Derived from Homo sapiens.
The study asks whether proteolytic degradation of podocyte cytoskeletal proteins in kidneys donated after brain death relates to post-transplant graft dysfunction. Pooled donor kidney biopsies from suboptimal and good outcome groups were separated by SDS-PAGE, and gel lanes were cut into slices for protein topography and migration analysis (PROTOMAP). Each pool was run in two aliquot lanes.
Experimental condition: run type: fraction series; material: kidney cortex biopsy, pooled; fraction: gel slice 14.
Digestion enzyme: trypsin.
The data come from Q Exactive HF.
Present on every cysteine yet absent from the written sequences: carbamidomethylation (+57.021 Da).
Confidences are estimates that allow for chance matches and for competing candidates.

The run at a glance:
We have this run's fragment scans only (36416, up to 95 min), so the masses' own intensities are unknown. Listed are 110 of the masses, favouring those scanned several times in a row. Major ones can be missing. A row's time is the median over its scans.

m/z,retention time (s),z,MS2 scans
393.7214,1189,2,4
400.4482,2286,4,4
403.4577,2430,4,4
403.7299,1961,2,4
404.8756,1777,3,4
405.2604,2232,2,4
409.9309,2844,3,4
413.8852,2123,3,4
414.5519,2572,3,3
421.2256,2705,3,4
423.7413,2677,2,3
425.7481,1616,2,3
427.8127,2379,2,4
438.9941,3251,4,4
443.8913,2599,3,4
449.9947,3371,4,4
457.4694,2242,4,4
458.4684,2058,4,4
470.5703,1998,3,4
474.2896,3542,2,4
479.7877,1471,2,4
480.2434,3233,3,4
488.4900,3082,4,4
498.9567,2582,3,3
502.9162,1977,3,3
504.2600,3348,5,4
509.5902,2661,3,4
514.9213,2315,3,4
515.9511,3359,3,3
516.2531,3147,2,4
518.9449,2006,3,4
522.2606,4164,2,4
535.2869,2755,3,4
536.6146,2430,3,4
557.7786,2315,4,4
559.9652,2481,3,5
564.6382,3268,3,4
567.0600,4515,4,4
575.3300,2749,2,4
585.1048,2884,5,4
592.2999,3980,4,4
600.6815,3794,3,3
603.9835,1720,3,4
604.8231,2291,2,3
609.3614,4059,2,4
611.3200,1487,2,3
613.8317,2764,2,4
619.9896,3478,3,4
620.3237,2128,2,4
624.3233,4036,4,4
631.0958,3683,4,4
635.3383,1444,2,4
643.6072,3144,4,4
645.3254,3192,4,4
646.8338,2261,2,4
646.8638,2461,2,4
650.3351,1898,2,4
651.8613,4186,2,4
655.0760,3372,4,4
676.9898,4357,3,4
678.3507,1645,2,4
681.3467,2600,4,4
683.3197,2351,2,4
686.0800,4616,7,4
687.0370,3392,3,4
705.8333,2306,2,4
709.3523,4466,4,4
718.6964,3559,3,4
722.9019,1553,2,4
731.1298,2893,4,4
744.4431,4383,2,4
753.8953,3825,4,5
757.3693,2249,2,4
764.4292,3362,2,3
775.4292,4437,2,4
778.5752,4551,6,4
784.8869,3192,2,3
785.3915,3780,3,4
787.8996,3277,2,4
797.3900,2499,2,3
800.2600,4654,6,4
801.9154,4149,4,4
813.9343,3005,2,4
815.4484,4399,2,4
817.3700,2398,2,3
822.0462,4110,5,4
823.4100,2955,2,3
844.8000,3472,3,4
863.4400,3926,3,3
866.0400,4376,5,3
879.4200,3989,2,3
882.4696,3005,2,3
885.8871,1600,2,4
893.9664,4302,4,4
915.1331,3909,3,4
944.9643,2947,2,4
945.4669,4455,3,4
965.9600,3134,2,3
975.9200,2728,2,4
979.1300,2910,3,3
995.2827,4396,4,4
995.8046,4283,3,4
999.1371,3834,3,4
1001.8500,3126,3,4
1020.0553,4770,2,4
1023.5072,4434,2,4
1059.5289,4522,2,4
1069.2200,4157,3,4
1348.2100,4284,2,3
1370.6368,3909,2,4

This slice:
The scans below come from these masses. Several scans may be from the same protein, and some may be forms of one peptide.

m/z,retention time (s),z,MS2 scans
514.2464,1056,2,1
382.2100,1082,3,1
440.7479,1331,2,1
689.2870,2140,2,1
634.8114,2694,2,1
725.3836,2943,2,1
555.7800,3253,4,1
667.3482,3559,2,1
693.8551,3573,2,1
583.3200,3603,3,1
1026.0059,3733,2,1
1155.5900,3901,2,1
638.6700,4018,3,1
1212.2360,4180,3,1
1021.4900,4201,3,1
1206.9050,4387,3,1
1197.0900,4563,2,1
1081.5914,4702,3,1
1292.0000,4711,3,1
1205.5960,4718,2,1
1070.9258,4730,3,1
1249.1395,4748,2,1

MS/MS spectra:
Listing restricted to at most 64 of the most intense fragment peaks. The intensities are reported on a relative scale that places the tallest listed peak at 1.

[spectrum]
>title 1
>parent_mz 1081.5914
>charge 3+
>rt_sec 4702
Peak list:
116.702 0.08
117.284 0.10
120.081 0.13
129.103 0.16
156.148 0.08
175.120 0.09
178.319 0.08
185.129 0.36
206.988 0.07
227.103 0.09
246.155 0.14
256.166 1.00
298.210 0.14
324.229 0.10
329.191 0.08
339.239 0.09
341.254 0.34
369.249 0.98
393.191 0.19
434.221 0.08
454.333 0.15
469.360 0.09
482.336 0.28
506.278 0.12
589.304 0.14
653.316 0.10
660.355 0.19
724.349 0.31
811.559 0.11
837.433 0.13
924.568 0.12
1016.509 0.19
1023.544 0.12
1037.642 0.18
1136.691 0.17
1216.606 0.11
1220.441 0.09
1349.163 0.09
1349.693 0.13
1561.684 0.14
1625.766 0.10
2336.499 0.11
What it could be: {"LAALLPEPLKVIFLVNSGSEANELAM(+15.99)LM(+15.99)AR": "good"}
Fragment matches: b3 = 256.166, b4 = 369.249, b2 = 185.129, a4 = 341.254, y6 = 724.349, b5 = 482.336, y6-CH4SO = 660.355, y3 = 393.191, y2 = 246.155, y7 = 837.433, F immonium = 120.081, y4 = 506.278, y11-CH4SO = 1216.606, internal LLP = 324.229, y5 = 653.316, internal PLK = 339.239, internal PE = 227.103, y1 = 175.120, y3-CH4SO = 329.191

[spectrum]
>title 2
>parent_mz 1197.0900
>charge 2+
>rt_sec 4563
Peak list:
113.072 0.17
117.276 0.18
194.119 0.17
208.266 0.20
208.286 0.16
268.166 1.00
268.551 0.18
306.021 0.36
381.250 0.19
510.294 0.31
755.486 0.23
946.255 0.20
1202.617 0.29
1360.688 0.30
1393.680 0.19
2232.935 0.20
What it could be: {"(+26.02)-LQLEYCSLSAASCEPLASVLR": "tentative"}
Fragment matches: b2 = 268.166, b4 = 510.294, y13 = 1360.688, y11 = 1202.617, y7 = 755.486, b3 = 381.250

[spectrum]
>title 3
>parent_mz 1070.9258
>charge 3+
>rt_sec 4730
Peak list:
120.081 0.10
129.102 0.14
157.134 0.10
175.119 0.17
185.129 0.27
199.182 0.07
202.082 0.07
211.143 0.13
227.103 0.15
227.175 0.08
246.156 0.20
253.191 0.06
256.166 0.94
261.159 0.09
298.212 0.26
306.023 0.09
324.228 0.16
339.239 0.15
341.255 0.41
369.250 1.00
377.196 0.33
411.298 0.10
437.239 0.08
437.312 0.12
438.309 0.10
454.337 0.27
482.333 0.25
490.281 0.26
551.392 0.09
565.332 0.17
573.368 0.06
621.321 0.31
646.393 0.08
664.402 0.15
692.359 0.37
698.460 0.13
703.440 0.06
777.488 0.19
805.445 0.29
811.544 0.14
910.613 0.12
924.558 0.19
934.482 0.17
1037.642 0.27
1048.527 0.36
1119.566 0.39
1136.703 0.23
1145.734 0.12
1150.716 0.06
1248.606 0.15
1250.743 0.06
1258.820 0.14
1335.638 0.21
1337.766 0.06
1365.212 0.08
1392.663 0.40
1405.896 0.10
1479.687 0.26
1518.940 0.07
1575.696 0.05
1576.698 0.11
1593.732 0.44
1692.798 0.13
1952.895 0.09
Against scan 1, the neutral mass is about 32.00 Da lighter. Shared peaks include scan 1's b2, b3, b4, b5, y1 and y2. Shifted by that mass: scan 1's y5 to 621.321, y6 to 692.359, y7 to 805.445.
What it could be: {"LAALLPEPLKVIFLVNSGSEANELAMLMAR": "firm"}
Fragment matches: b4 = 369.250, b3 = 256.166, y15 = 1593.732, a4 = 341.255, y13 = 1392.663, y10 = 1119.566, y6 = 692.359, y9 = 1048.527, y3 = 377.196, y5 = 621.321, y7 = 805.445, a5 = 454.337, b2 = 185.129, y4 = 490.281, y14 = 1479.687, internal ALL = 298.212, b5 = 482.333, y12 = 1335.638, y2 = 246.156, y8 = 934.482, internal PEPLK = 565.332, y1 = 175.119, internal LLP = 324.228, internal PLK = 339.239, y11 = 1248.606, internal PE = 227.103, internal PEPLKV = 664.402, b12 = 1258.820, internal PLKVIF = 698.460, internal LP = 211.143, y16 = 1692.798, b11 = 1145.734, y15-NH3 = 1576.698, F immonium = 120.081, b13 = 1405.896, internal PLKV = 438.309, a2 = 157.134, internal PLKVI = 551.392, internal IF = 261.159, internal LL = 227.175, y25(2+) = 1365.212, internal LPEP = 437.239, internal NS = 202.082, internal LL-CO = 199.182, b11(2+) = 573.368, b13(2+) = 703.440

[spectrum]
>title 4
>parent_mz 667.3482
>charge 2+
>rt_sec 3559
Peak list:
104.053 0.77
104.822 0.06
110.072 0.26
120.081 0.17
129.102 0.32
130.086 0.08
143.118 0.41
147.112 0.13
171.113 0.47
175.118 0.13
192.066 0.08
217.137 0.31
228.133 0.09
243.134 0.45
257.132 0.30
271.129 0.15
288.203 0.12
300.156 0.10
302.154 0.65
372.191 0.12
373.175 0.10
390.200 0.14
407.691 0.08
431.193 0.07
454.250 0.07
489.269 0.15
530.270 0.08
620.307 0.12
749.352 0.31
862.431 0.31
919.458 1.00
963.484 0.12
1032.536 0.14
What it could be: {"GLMIGIEMVQDK": "firm"}
Fragment matches: y8 = 919.458, M immonium = 104.053, b3 = 302.154, b2 = 171.113, internal IE = 243.134, a2 = 143.118, y1-H2O = 129.102, y6 = 749.352, y7 = 862.431, y4 = 489.269, y9 = 1032.536, y3 = 390.200, y1 = 147.112, y5 = 620.307, y3-H2O = 372.191, y3-NH3 = 373.175, internal GIE = 300.156, internal VQ = 228.133, y1-NH3 = 130.086, b5-H2O = 454.250

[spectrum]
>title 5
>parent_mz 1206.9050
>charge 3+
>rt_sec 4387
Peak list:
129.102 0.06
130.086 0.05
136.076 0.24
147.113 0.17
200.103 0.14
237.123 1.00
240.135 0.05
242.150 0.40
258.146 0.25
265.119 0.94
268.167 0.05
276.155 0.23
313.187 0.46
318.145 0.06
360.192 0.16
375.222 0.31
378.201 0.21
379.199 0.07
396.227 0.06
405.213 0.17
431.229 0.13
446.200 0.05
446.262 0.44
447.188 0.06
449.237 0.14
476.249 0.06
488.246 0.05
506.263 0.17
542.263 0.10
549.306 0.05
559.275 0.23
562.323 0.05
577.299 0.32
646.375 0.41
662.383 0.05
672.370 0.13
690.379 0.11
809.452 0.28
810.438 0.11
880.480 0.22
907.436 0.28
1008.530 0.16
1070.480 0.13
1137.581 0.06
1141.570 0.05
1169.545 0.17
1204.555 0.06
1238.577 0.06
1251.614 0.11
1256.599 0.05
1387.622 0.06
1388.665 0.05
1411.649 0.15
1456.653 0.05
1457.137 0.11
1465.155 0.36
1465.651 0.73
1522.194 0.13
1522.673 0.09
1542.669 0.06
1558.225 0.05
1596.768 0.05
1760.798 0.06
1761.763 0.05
What it could be: {"TYLQALPYFDRLDYVSMMCNEQAYSLAVEK": "firm"}
Fragment matches: a2 = 237.123, b2 = 265.119, y24(2+) isotope = 1465.651, internal LQA = 313.187, y4 = 446.262, y6 = 646.375, internal LQ = 242.150, y24(2+) = 1465.155, b5 = 577.299, y3 = 375.222, y7 = 809.452, y2-H2O = 258.146, Y immonium = 136.076, y2 = 276.155, y8 = 880.480, b3 = 378.201, y1 = 147.113, internal YLQ = 405.213, b4 = 506.263, b3-H2O = 360.192, y9 = 1008.530, y12 = 1411.649, internal QA = 200.103, b6-H2O = 672.370, b25-NH3(2+) = 1522.194, b6 = 690.379, y11 = 1251.614, y1-H2O = 129.102, y13 = 1542.669, y15 = 1760.798, internal VSM = 318.145, internal YLQA = 476.249, y10 = 1137.581, b4-H2O = 488.246, y24-NH3(2+) = 1456.653, y1-NH3 = 130.086, a6 = 662.383

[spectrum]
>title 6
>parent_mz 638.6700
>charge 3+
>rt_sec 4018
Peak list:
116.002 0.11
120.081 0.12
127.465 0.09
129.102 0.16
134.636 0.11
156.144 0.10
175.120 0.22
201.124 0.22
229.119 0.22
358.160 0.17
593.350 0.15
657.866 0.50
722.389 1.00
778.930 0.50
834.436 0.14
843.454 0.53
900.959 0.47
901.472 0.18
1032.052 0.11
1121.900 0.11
What it could be: {"LDELEELLTNNRIWR": "good"}
Fragment matches: y11(2+) = 722.389, y13(2+) = 843.454, y10(2+) = 657.866, y12(2+) = 778.930, y14(2+) = 900.959, y1 = 175.120, b2 = 229.119, a2 = 201.124, b3 = 358.160, y9(2+) = 593.350, y13-H2O(2+) = 834.436

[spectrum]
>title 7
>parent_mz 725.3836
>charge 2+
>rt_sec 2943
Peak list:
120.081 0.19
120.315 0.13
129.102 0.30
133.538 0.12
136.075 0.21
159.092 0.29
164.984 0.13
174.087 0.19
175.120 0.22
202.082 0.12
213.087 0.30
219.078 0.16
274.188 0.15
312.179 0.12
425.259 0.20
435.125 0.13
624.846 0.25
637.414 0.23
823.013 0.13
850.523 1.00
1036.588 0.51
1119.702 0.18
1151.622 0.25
What it could be: {"NSPDWGGVVILHR": "firm"}
Fragment matches: y8 = 850.523, y9 = 1036.588, internal PD = 213.087, W immonium = 159.092, y11(2+) = 624.846, y10 = 1151.622, y5 = 637.414, y1 = 175.120, y3 = 425.259, a2 = 174.087, b2 = 202.082, y2 = 312.179

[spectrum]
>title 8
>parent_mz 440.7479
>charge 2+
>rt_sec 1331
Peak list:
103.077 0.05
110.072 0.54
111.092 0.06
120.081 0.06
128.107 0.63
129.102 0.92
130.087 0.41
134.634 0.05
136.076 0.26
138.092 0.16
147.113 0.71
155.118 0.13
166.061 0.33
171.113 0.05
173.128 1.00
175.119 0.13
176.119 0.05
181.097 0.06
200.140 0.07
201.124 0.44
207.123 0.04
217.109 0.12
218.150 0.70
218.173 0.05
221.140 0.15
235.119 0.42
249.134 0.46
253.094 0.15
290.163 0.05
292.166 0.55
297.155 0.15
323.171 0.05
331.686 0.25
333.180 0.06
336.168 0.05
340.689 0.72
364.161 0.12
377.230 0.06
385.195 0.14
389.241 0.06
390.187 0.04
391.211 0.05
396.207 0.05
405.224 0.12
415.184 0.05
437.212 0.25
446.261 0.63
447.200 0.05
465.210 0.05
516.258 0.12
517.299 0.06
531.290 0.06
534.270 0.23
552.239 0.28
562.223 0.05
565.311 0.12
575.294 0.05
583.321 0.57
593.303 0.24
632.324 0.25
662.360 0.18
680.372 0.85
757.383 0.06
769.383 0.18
What it could be: {"VTPHGLEK": "firm"}
Fragment matches: a2 = 173.128, y1-H2O = 129.102, y6 = 680.372, y6(2+) = 340.689, y1 = 147.113, y4 = 446.261, y5 = 583.321, y5(2+) = 292.166, H immonium = 110.072, b2 = 201.124, internal PH = 235.119, y1-NH3 = 130.087, internal HGLE = 437.212, y6-H2O(2+) = 331.686, internal PHGLE = 534.270, y6-H2O = 662.360, internal PHGL = 405.224, y5-H2O = 565.311, y3 = 389.241, internal TPH = 336.168, y7(2+) = 391.211, internal GL = 171.113, internal PH-CO = 207.123

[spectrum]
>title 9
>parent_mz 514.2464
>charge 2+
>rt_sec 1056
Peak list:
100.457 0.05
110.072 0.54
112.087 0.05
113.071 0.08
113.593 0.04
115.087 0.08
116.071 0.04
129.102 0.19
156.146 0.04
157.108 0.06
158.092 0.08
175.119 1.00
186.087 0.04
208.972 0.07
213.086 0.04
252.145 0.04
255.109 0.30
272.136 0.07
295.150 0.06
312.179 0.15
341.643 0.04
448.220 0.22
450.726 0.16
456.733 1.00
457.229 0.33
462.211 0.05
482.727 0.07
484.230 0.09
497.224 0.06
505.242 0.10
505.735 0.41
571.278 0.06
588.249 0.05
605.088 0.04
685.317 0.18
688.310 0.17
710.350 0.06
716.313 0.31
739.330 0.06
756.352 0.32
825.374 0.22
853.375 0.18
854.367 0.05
What it could be: {"DRANMQHR": "firm"}
Fragment matches: y1 = 175.119, y7(2+) = 456.733, H immonium = 110.072, parent-NH3(2+) = 505.735, y6 = 756.352, b6 = 716.313, b2-NH3 = 255.109, y7-NH3(2+) = 448.220, a7 = 825.374, b7 = 853.375, y5 = 685.317, y2 = 312.179, parent-H2O(2+) = 505.242, y1-NH3 = 158.092, b2 = 272.136, y6-NH3 = 739.330, y2-NH3 = 295.150, y1-H2O = 157.108, y4 = 571.278, R-NH3 immonium = 112.087, b5 = 588.249, internal AN = 186.087

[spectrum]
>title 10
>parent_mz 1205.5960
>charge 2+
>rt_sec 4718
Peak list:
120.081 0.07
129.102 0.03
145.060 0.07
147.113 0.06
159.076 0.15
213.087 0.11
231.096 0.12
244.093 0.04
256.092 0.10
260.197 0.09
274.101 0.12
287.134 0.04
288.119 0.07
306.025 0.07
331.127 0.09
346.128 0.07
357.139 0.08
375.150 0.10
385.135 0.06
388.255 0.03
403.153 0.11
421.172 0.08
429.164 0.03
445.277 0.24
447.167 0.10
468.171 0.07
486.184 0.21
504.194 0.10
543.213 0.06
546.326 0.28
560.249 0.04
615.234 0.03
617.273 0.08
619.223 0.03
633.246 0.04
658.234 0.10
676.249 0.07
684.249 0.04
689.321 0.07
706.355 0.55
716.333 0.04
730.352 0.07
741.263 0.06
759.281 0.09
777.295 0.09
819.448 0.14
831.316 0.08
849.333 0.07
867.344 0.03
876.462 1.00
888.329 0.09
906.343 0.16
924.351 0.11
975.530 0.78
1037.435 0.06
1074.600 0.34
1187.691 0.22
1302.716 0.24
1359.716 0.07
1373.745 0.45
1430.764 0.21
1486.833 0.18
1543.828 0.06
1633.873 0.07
What it could be: {"NNLSYDCIGRLEVGTETIIDK": "good"}
Fragment matches: y8 = 876.462, y9 = 975.530, y12 = 1373.745, y13 = 1430.764, y7 = 819.448, b7-H2O = 849.333, internal GTE = 288.119, b9 = 1037.435, y1 = 147.113, y1-H2O = 129.102, b7 = 867.344

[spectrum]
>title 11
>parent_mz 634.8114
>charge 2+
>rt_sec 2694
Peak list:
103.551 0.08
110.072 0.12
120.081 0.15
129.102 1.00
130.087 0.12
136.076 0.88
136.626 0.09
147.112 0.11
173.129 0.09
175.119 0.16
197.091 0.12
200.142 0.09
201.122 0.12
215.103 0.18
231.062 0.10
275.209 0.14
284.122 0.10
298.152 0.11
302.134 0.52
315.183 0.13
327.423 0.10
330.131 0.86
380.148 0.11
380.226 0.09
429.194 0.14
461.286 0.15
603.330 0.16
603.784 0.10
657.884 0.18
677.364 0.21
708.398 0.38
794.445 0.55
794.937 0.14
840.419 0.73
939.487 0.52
What it could be: {"(+27.99)-SDVVYTDWKK": "fair", "S(+27.99)DVVYTDWKK": "speculative"}
These differ only in where the modification sits.
Fragment matches for the leading candidate: y1-H2O = 129.102, Y immonium = 136.076, b3 = 330.131, y6 = 840.419, a3 = 302.134, y7 = 939.487, y5 = 677.364, internal DV = 215.103, y3 = 461.286, y2 = 275.209, b4 = 429.194, internal WK = 315.183, y1-NH3 = 130.087, y1 = 147.112, b2 = 231.062

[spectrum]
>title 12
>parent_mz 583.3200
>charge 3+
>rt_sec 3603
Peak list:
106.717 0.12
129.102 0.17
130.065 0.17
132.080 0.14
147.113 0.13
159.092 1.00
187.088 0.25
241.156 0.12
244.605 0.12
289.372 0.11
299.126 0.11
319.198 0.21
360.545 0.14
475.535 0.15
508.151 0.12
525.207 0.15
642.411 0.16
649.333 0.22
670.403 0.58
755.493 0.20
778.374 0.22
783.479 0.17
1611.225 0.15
What it could be: {"LRTLWIWECGITAK via the M+1 peak": "good"}
Fragment matches: W immonium = 159.092, b5 = 670.403, y6 = 649.333, y7 = 778.374, y3 = 319.198, a6 = 755.493, y1-H2O = 129.102, b6 = 783.479, a5 = 642.411, y1 = 147.113

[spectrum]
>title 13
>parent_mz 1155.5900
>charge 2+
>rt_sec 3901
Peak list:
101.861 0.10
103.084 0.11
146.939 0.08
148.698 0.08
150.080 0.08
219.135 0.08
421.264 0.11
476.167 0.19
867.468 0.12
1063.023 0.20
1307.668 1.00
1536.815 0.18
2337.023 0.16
What it could be: {"IAPSMCITKPEVDFAVEVFR via the M+1 peak": "good"}
Fragment matches: y11 = 1307.668, y18(2+) = 1063.023, internal PSMC = 476.167, y13 = 1536.815, y7 = 867.468, y3 = 421.264

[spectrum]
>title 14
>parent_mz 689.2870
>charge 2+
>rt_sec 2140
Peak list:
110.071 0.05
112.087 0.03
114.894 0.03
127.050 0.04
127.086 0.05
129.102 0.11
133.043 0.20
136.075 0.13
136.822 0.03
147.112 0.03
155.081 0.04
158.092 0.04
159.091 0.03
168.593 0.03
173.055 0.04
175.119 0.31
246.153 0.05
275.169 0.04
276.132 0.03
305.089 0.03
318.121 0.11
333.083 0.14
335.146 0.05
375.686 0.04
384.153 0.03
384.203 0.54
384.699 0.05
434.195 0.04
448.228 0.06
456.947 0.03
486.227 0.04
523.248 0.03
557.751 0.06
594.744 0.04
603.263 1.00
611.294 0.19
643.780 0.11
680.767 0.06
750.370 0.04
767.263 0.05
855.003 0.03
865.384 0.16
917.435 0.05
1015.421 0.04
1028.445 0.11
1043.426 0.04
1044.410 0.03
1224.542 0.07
What it could be: {"GDCYDRYLCR": "firm"}
Fragment matches: y8(2+) = 603.263, y5(2+) = 384.203, y1 = 175.119, C(cam) immonium = 133.043, y4 = 611.294, y6-NH3 = 865.384, b3 = 333.083, Y immonium = 136.075, y2-NH3 = 318.121, y7-NH3 = 1028.445, parent-NH3(2+) = 680.767, y3 = 448.228, b6 = 767.263, y2 = 335.146, y5-NH3 = 750.370, y1-NH3 = 158.092, b2 = 173.055, y5-NH3(2+) = 375.686, b8 = 1043.426, a8 = 1015.421, y8-NH3(2+) = 594.744, a3 = 305.089, y7(2+) = 523.248, R-NH3 immonium = 112.087

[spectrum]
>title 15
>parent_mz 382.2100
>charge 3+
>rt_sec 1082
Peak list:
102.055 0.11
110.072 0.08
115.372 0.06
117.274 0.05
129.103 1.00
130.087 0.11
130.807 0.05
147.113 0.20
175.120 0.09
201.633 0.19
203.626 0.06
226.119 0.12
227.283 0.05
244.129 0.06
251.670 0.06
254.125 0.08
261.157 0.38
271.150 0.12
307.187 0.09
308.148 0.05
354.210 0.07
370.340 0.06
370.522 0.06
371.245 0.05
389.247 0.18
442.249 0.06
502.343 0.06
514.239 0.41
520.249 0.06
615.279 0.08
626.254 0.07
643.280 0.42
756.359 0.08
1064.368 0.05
What it could be: {"NRQDEIKNK": "good"}
Fragment matches: y1-H2O = 129.103, b5 = 643.280, b4 = 514.239, y2 = 261.157, y1 = 147.113, y3 = 389.247, b2 = 271.150, E immonium = 102.055, y1-NH3 = 130.087, y5-H2O(2+) = 307.187, b6 = 756.359, b2-NH3 = 254.125, b5-NH3 = 626.254, y2-NH3 = 244.129, y4(2+) = 251.670, y4 = 502.343

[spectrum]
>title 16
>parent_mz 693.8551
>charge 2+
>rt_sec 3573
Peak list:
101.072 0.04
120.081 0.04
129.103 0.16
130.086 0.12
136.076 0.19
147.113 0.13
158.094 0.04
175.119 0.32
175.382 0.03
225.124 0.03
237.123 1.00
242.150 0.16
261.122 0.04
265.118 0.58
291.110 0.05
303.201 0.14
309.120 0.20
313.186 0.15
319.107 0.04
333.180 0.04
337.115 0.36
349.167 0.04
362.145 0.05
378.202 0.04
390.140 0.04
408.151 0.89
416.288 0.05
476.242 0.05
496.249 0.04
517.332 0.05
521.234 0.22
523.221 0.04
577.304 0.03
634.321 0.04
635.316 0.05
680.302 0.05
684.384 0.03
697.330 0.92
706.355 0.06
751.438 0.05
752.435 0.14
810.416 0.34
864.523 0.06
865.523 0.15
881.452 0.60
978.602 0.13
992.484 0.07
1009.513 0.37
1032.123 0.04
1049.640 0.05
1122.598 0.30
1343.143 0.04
Relative to scan 5, this peptide measures about 2232.00 Da lighter. Recurring here: scan 5's b2, b3 and b5.
What it could be: {"TYLQALPYFDR": "firm"}
Fragment matches: a2 = 237.123, y5 = 697.330, y7 = 881.452, b2 = 265.118, y8 = 1009.513, y6 = 810.416, y1 = 175.119, y9 = 1122.598, Y immonium = 136.076, internal LQ = 242.150, internal LQA = 313.186, y8-NH3 = 992.484, y5-NH3 = 680.302, y10-H2O(2+) = 634.321, Q immonium = 101.072, y5(2+) = 349.167, y8-H2O(2+) = 496.249, b3 = 378.202, internal PY = 261.122, y1-NH3 = 158.094, F immonium = 120.081, internal PYFD = 523.221, b5 = 577.304

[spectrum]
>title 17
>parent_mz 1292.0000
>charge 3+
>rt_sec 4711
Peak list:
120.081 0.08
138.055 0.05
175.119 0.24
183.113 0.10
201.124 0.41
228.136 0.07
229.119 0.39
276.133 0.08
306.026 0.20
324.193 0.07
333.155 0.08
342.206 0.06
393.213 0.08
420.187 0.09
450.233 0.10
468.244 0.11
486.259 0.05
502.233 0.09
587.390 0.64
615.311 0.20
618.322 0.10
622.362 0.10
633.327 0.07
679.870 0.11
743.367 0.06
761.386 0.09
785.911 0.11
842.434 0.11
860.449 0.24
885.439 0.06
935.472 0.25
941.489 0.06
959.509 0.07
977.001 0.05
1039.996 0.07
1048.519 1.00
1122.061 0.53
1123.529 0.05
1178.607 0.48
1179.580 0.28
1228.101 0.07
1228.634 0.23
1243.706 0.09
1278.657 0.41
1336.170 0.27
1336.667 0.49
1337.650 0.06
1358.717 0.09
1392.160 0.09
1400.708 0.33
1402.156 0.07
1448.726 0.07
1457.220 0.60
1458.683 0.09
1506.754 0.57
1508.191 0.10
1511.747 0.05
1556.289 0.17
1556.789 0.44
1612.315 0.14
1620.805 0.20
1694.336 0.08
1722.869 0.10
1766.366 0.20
What it could be: {"EVLSGFQVVLEDTVLFPEGGGQPDDRGTINDISVLR via the M+2 peak": "firm"}
Fragment matches: y20(2+) = 1048.519, y5 = 587.390, y27(2+) = 1457.220, y28(2+) = 1506.754, y21(2+) = 1122.061, y25(2+) isotope = 1336.667, y22(2+) = 1178.607, y29(2+) isotope = 1556.789, a2 = 201.124, y24(2+) = 1278.657, b2 = 229.119, y26(2+) = 1400.708, y25(2+) = 1336.170, y18(2+) = 935.472, b8 = 860.449, y1 = 175.119, b6-H2O = 615.311, y29(2+) = 1556.289, b8-H2O = 842.434, y14(2+) = 785.911, y12(2+) = 679.870, b5-H2O = 468.244, y11(2+) = 622.362, internal SGFQ = 420.187, y12 = 1358.717, y26-NH3(2+) = 1392.160, b7 = 761.386, y11 = 1243.706, F immonium = 120.081, internal GFQ = 333.155, internal FQ = 276.133, b9 = 959.509, b6 = 633.327, b3-H2O = 324.193, y20-NH3(2+) = 1039.996, y27-NH3(2+) = 1448.726, internal QV = 228.136, b7-H2O = 743.367, b3 = 342.206, b5 = 486.259

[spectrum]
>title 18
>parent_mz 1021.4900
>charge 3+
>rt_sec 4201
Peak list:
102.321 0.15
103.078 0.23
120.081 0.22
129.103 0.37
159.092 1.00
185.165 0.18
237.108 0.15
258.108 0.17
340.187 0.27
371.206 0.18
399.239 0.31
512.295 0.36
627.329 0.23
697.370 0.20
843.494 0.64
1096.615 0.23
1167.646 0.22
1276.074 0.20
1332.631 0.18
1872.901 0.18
What it could be: {"VLWLADCDVSDSSCSSLAATLLAN(+0.98)HSLR": "tentative"}
Fragment matches: W immonium = 159.092, y4 = 512.295, b3 = 399.239, y5 = 627.329, y10 = 1096.615, y11 = 1167.646, y24(2+) = 1276.074, y25(2+) = 1332.631, a2 = 185.165, internal WLA = 371.206

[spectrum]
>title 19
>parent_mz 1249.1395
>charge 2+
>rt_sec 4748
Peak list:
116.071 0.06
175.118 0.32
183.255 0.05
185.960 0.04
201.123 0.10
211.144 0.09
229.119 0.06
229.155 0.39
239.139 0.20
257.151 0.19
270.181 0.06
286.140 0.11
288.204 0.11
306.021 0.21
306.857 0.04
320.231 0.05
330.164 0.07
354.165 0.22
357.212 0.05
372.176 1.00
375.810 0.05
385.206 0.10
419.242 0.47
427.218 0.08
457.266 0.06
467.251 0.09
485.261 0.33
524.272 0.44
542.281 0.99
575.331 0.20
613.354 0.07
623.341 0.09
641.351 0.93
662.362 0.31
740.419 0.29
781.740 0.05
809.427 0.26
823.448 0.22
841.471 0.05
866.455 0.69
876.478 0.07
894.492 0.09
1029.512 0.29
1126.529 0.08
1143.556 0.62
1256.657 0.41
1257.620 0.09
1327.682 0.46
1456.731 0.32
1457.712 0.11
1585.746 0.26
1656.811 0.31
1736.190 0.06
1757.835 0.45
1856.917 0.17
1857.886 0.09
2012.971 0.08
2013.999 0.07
What it could be: {"(+42.01)-TIDIGVVTAEEALNYGFSGVMLR": "good"}
Fragment matches: b3 = 372.176, b5 = 542.281, b6 = 641.351, y8 = 866.455, y10 = 1143.556, y3 = 419.242, y12 = 1327.682, y16 = 1757.835, b5-H2O = 524.272, y11 = 1256.657, a2 = 229.155, b4 = 485.261, y13 = 1456.731, y1 = 175.118, y6 = 662.362, y15 = 1656.811, y9 = 1029.512, b7 = 740.419, y14 = 1585.746, y7 = 809.427, b3-H2O = 354.165, b8-H2O = 823.448, y5 = 575.331, b2-H2O = 239.139, b2 = 257.151, y17 = 1856.917, internal DIG = 286.140, y2 = 288.204, internal DIGV = 385.206, internal VT = 201.123, b4-H2O = 467.251, b6-H2O = 623.341, b9-H2O = 894.492, y10-NH3 = 1126.529, a6 = 613.354, internal IGV = 270.181, internal ID = 229.119, a4 = 457.266, a1 = 116.071, b8 = 841.471, internal GVVT = 357.212

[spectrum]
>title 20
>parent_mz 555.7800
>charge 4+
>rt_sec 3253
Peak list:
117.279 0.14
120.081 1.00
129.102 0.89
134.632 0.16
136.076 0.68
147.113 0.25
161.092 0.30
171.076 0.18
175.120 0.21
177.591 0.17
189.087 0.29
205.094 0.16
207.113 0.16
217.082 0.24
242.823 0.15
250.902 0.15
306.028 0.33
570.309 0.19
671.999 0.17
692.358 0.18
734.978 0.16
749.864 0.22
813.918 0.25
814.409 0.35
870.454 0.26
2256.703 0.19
What it could be: unidentified

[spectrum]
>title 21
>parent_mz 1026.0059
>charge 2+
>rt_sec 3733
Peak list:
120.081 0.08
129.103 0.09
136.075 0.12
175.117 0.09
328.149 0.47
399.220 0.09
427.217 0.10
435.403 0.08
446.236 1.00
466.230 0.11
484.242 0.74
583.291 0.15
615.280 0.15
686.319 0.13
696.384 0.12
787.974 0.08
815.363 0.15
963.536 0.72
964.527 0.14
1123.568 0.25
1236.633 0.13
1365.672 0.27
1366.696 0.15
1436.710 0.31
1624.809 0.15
What it could be: {"(+42.01)-LGDVGMAELCPGLLHPSSR": "good"}
Fragment matches: y4 = 446.236, b5 = 484.242, y9 = 963.536, b3 = 328.149, y13 = 1436.710, y12 = 1365.672, y10 = 1123.568, y5 = 583.291, b6 = 615.280, b8 = 815.363, y15 = 1624.809, b7 = 686.319, y11 = 1236.633, y6 = 696.384, b5-H2O = 466.230, b4 = 427.217, y1 = 175.117, a4 = 399.220

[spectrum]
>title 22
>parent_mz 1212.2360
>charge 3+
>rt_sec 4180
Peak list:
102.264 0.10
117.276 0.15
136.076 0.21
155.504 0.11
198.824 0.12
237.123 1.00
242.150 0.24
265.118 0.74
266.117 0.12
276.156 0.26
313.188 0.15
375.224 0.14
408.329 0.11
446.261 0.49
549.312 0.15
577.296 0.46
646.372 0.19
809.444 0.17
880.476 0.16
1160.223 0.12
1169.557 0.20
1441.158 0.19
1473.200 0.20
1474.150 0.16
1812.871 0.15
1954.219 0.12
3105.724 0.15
What it could be: {"TYLQALPYFDRLDYVSMM(+15.99)CNEQAYSLAVEK": "tentative", "TYLQALPYFDRLDYVSM(+15.99)MCNEQAYSLAVEK": "tentative"}
These differ only in where the modification sits.
Fragment matches for the leading candidate: a2 = 237.123, b2 = 265.118, y4 = 446.261, b5 = 577.296, y2 = 276.156, internal LQ = 242.150, Y immonium = 136.076, y6 = 646.372, y7 = 809.444, y8 = 880.476, internal LQA = 313.188, y3 = 375.224

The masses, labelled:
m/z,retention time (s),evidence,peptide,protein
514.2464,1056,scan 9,DRANMQHR,HNRNPF
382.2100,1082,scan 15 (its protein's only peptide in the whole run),NRQDEIKNK,ZNF830 (rests on one peptide)
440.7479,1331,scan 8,VTPHGLEK,PARD6B (or a close relative)
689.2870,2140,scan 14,GDCYDRYLCR,NDUFS2
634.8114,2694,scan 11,(+27.99)-SDVVYTDWKK (site uncertain),ORM1
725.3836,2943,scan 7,NSPDWGGVVILHR,AARSD1
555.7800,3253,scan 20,no label,-
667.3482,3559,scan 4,GLMIGIEMVQDK,AGXT2
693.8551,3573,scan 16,TYLQALPYFDR,NDUFS2
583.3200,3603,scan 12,LRTLWIWECGITAK via the M+1 peak,RNH1
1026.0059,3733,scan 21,(+42.01)-LGDVGMAELCPGLLHPSSR,RNH1
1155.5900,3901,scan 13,IAPSMCITKPEVDFAVEVFR via the M+1 peak,AGXT2
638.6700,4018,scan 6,LDELEELLTNNRIWR,NDUFS2
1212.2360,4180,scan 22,TYLQALPYFDRLDYVSMM(+15.99)CNEQAYSLAVEK (site uncertain),NDUFS2
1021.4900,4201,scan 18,VLWLADCDVSDSSCSSLAATLLAN(+0.98)HSLR (uncertain),"RNH1, if the peptide is right"
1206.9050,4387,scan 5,TYLQALPYFDRLDYVSMMCNEQAYSLAVEK,NDUFS2
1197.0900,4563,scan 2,(+26.02)-LQLEYCSLSAASCEPLASVLR (only a guess),"RNH1, if the peptide is right"
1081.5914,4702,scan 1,LAALLPEPLKVIFLVNSGSEANELAM(+15.99)LM(+15.99)AR,AGXT2
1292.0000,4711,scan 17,EVLSGFQVVLEDTVLFPEGGGQPDDRGTINDISVLR via the M+2 peak,AARSD1
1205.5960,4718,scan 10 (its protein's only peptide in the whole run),NNLSYDCIGRLEVGTETIIDK,HMGCS1 (rests on one peptide)
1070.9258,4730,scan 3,LAALLPEPLKVIFLVNSGSEANELAMLMAR,AGXT2
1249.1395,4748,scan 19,(+42.01)-TIDIGVVTAEEALNYGFSGVMLR,NDUFS2

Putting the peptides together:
- Scans 1, 3, 4 and 13: 3 peptides of Alanine--glyoxylate aminotransferase 2, mitochondrial (AGXT2, Q9BYV1). These scans cover residues 153-182, 435-446 and 483-502 of its 514 residues.
- Scans 5, 6, 14, 16, 19 and 22: 5 peptides of NADH dehydrogenase [ubiquinone] iron-sulfur protein 2, mitochondrial (NDUFS2, O75306). These scans cover residues 128-157, 255-269, 272-294 and 324-333 of its 463 residues.
- Scans 7 and 17: 2 peptides of Alanyl-tRNA editing protein Aarsd1 (AARSD1, Q9BTE6). These scans cover residues 36-71 and 306-318 of its 412 residues.
- Scans 12 and 21: 2 peptides of Ribonuclease inhibitor (RNH1, P13489). These scans cover residues 239-271 of its 461 residues. Scans 2 and 18 may belong here too.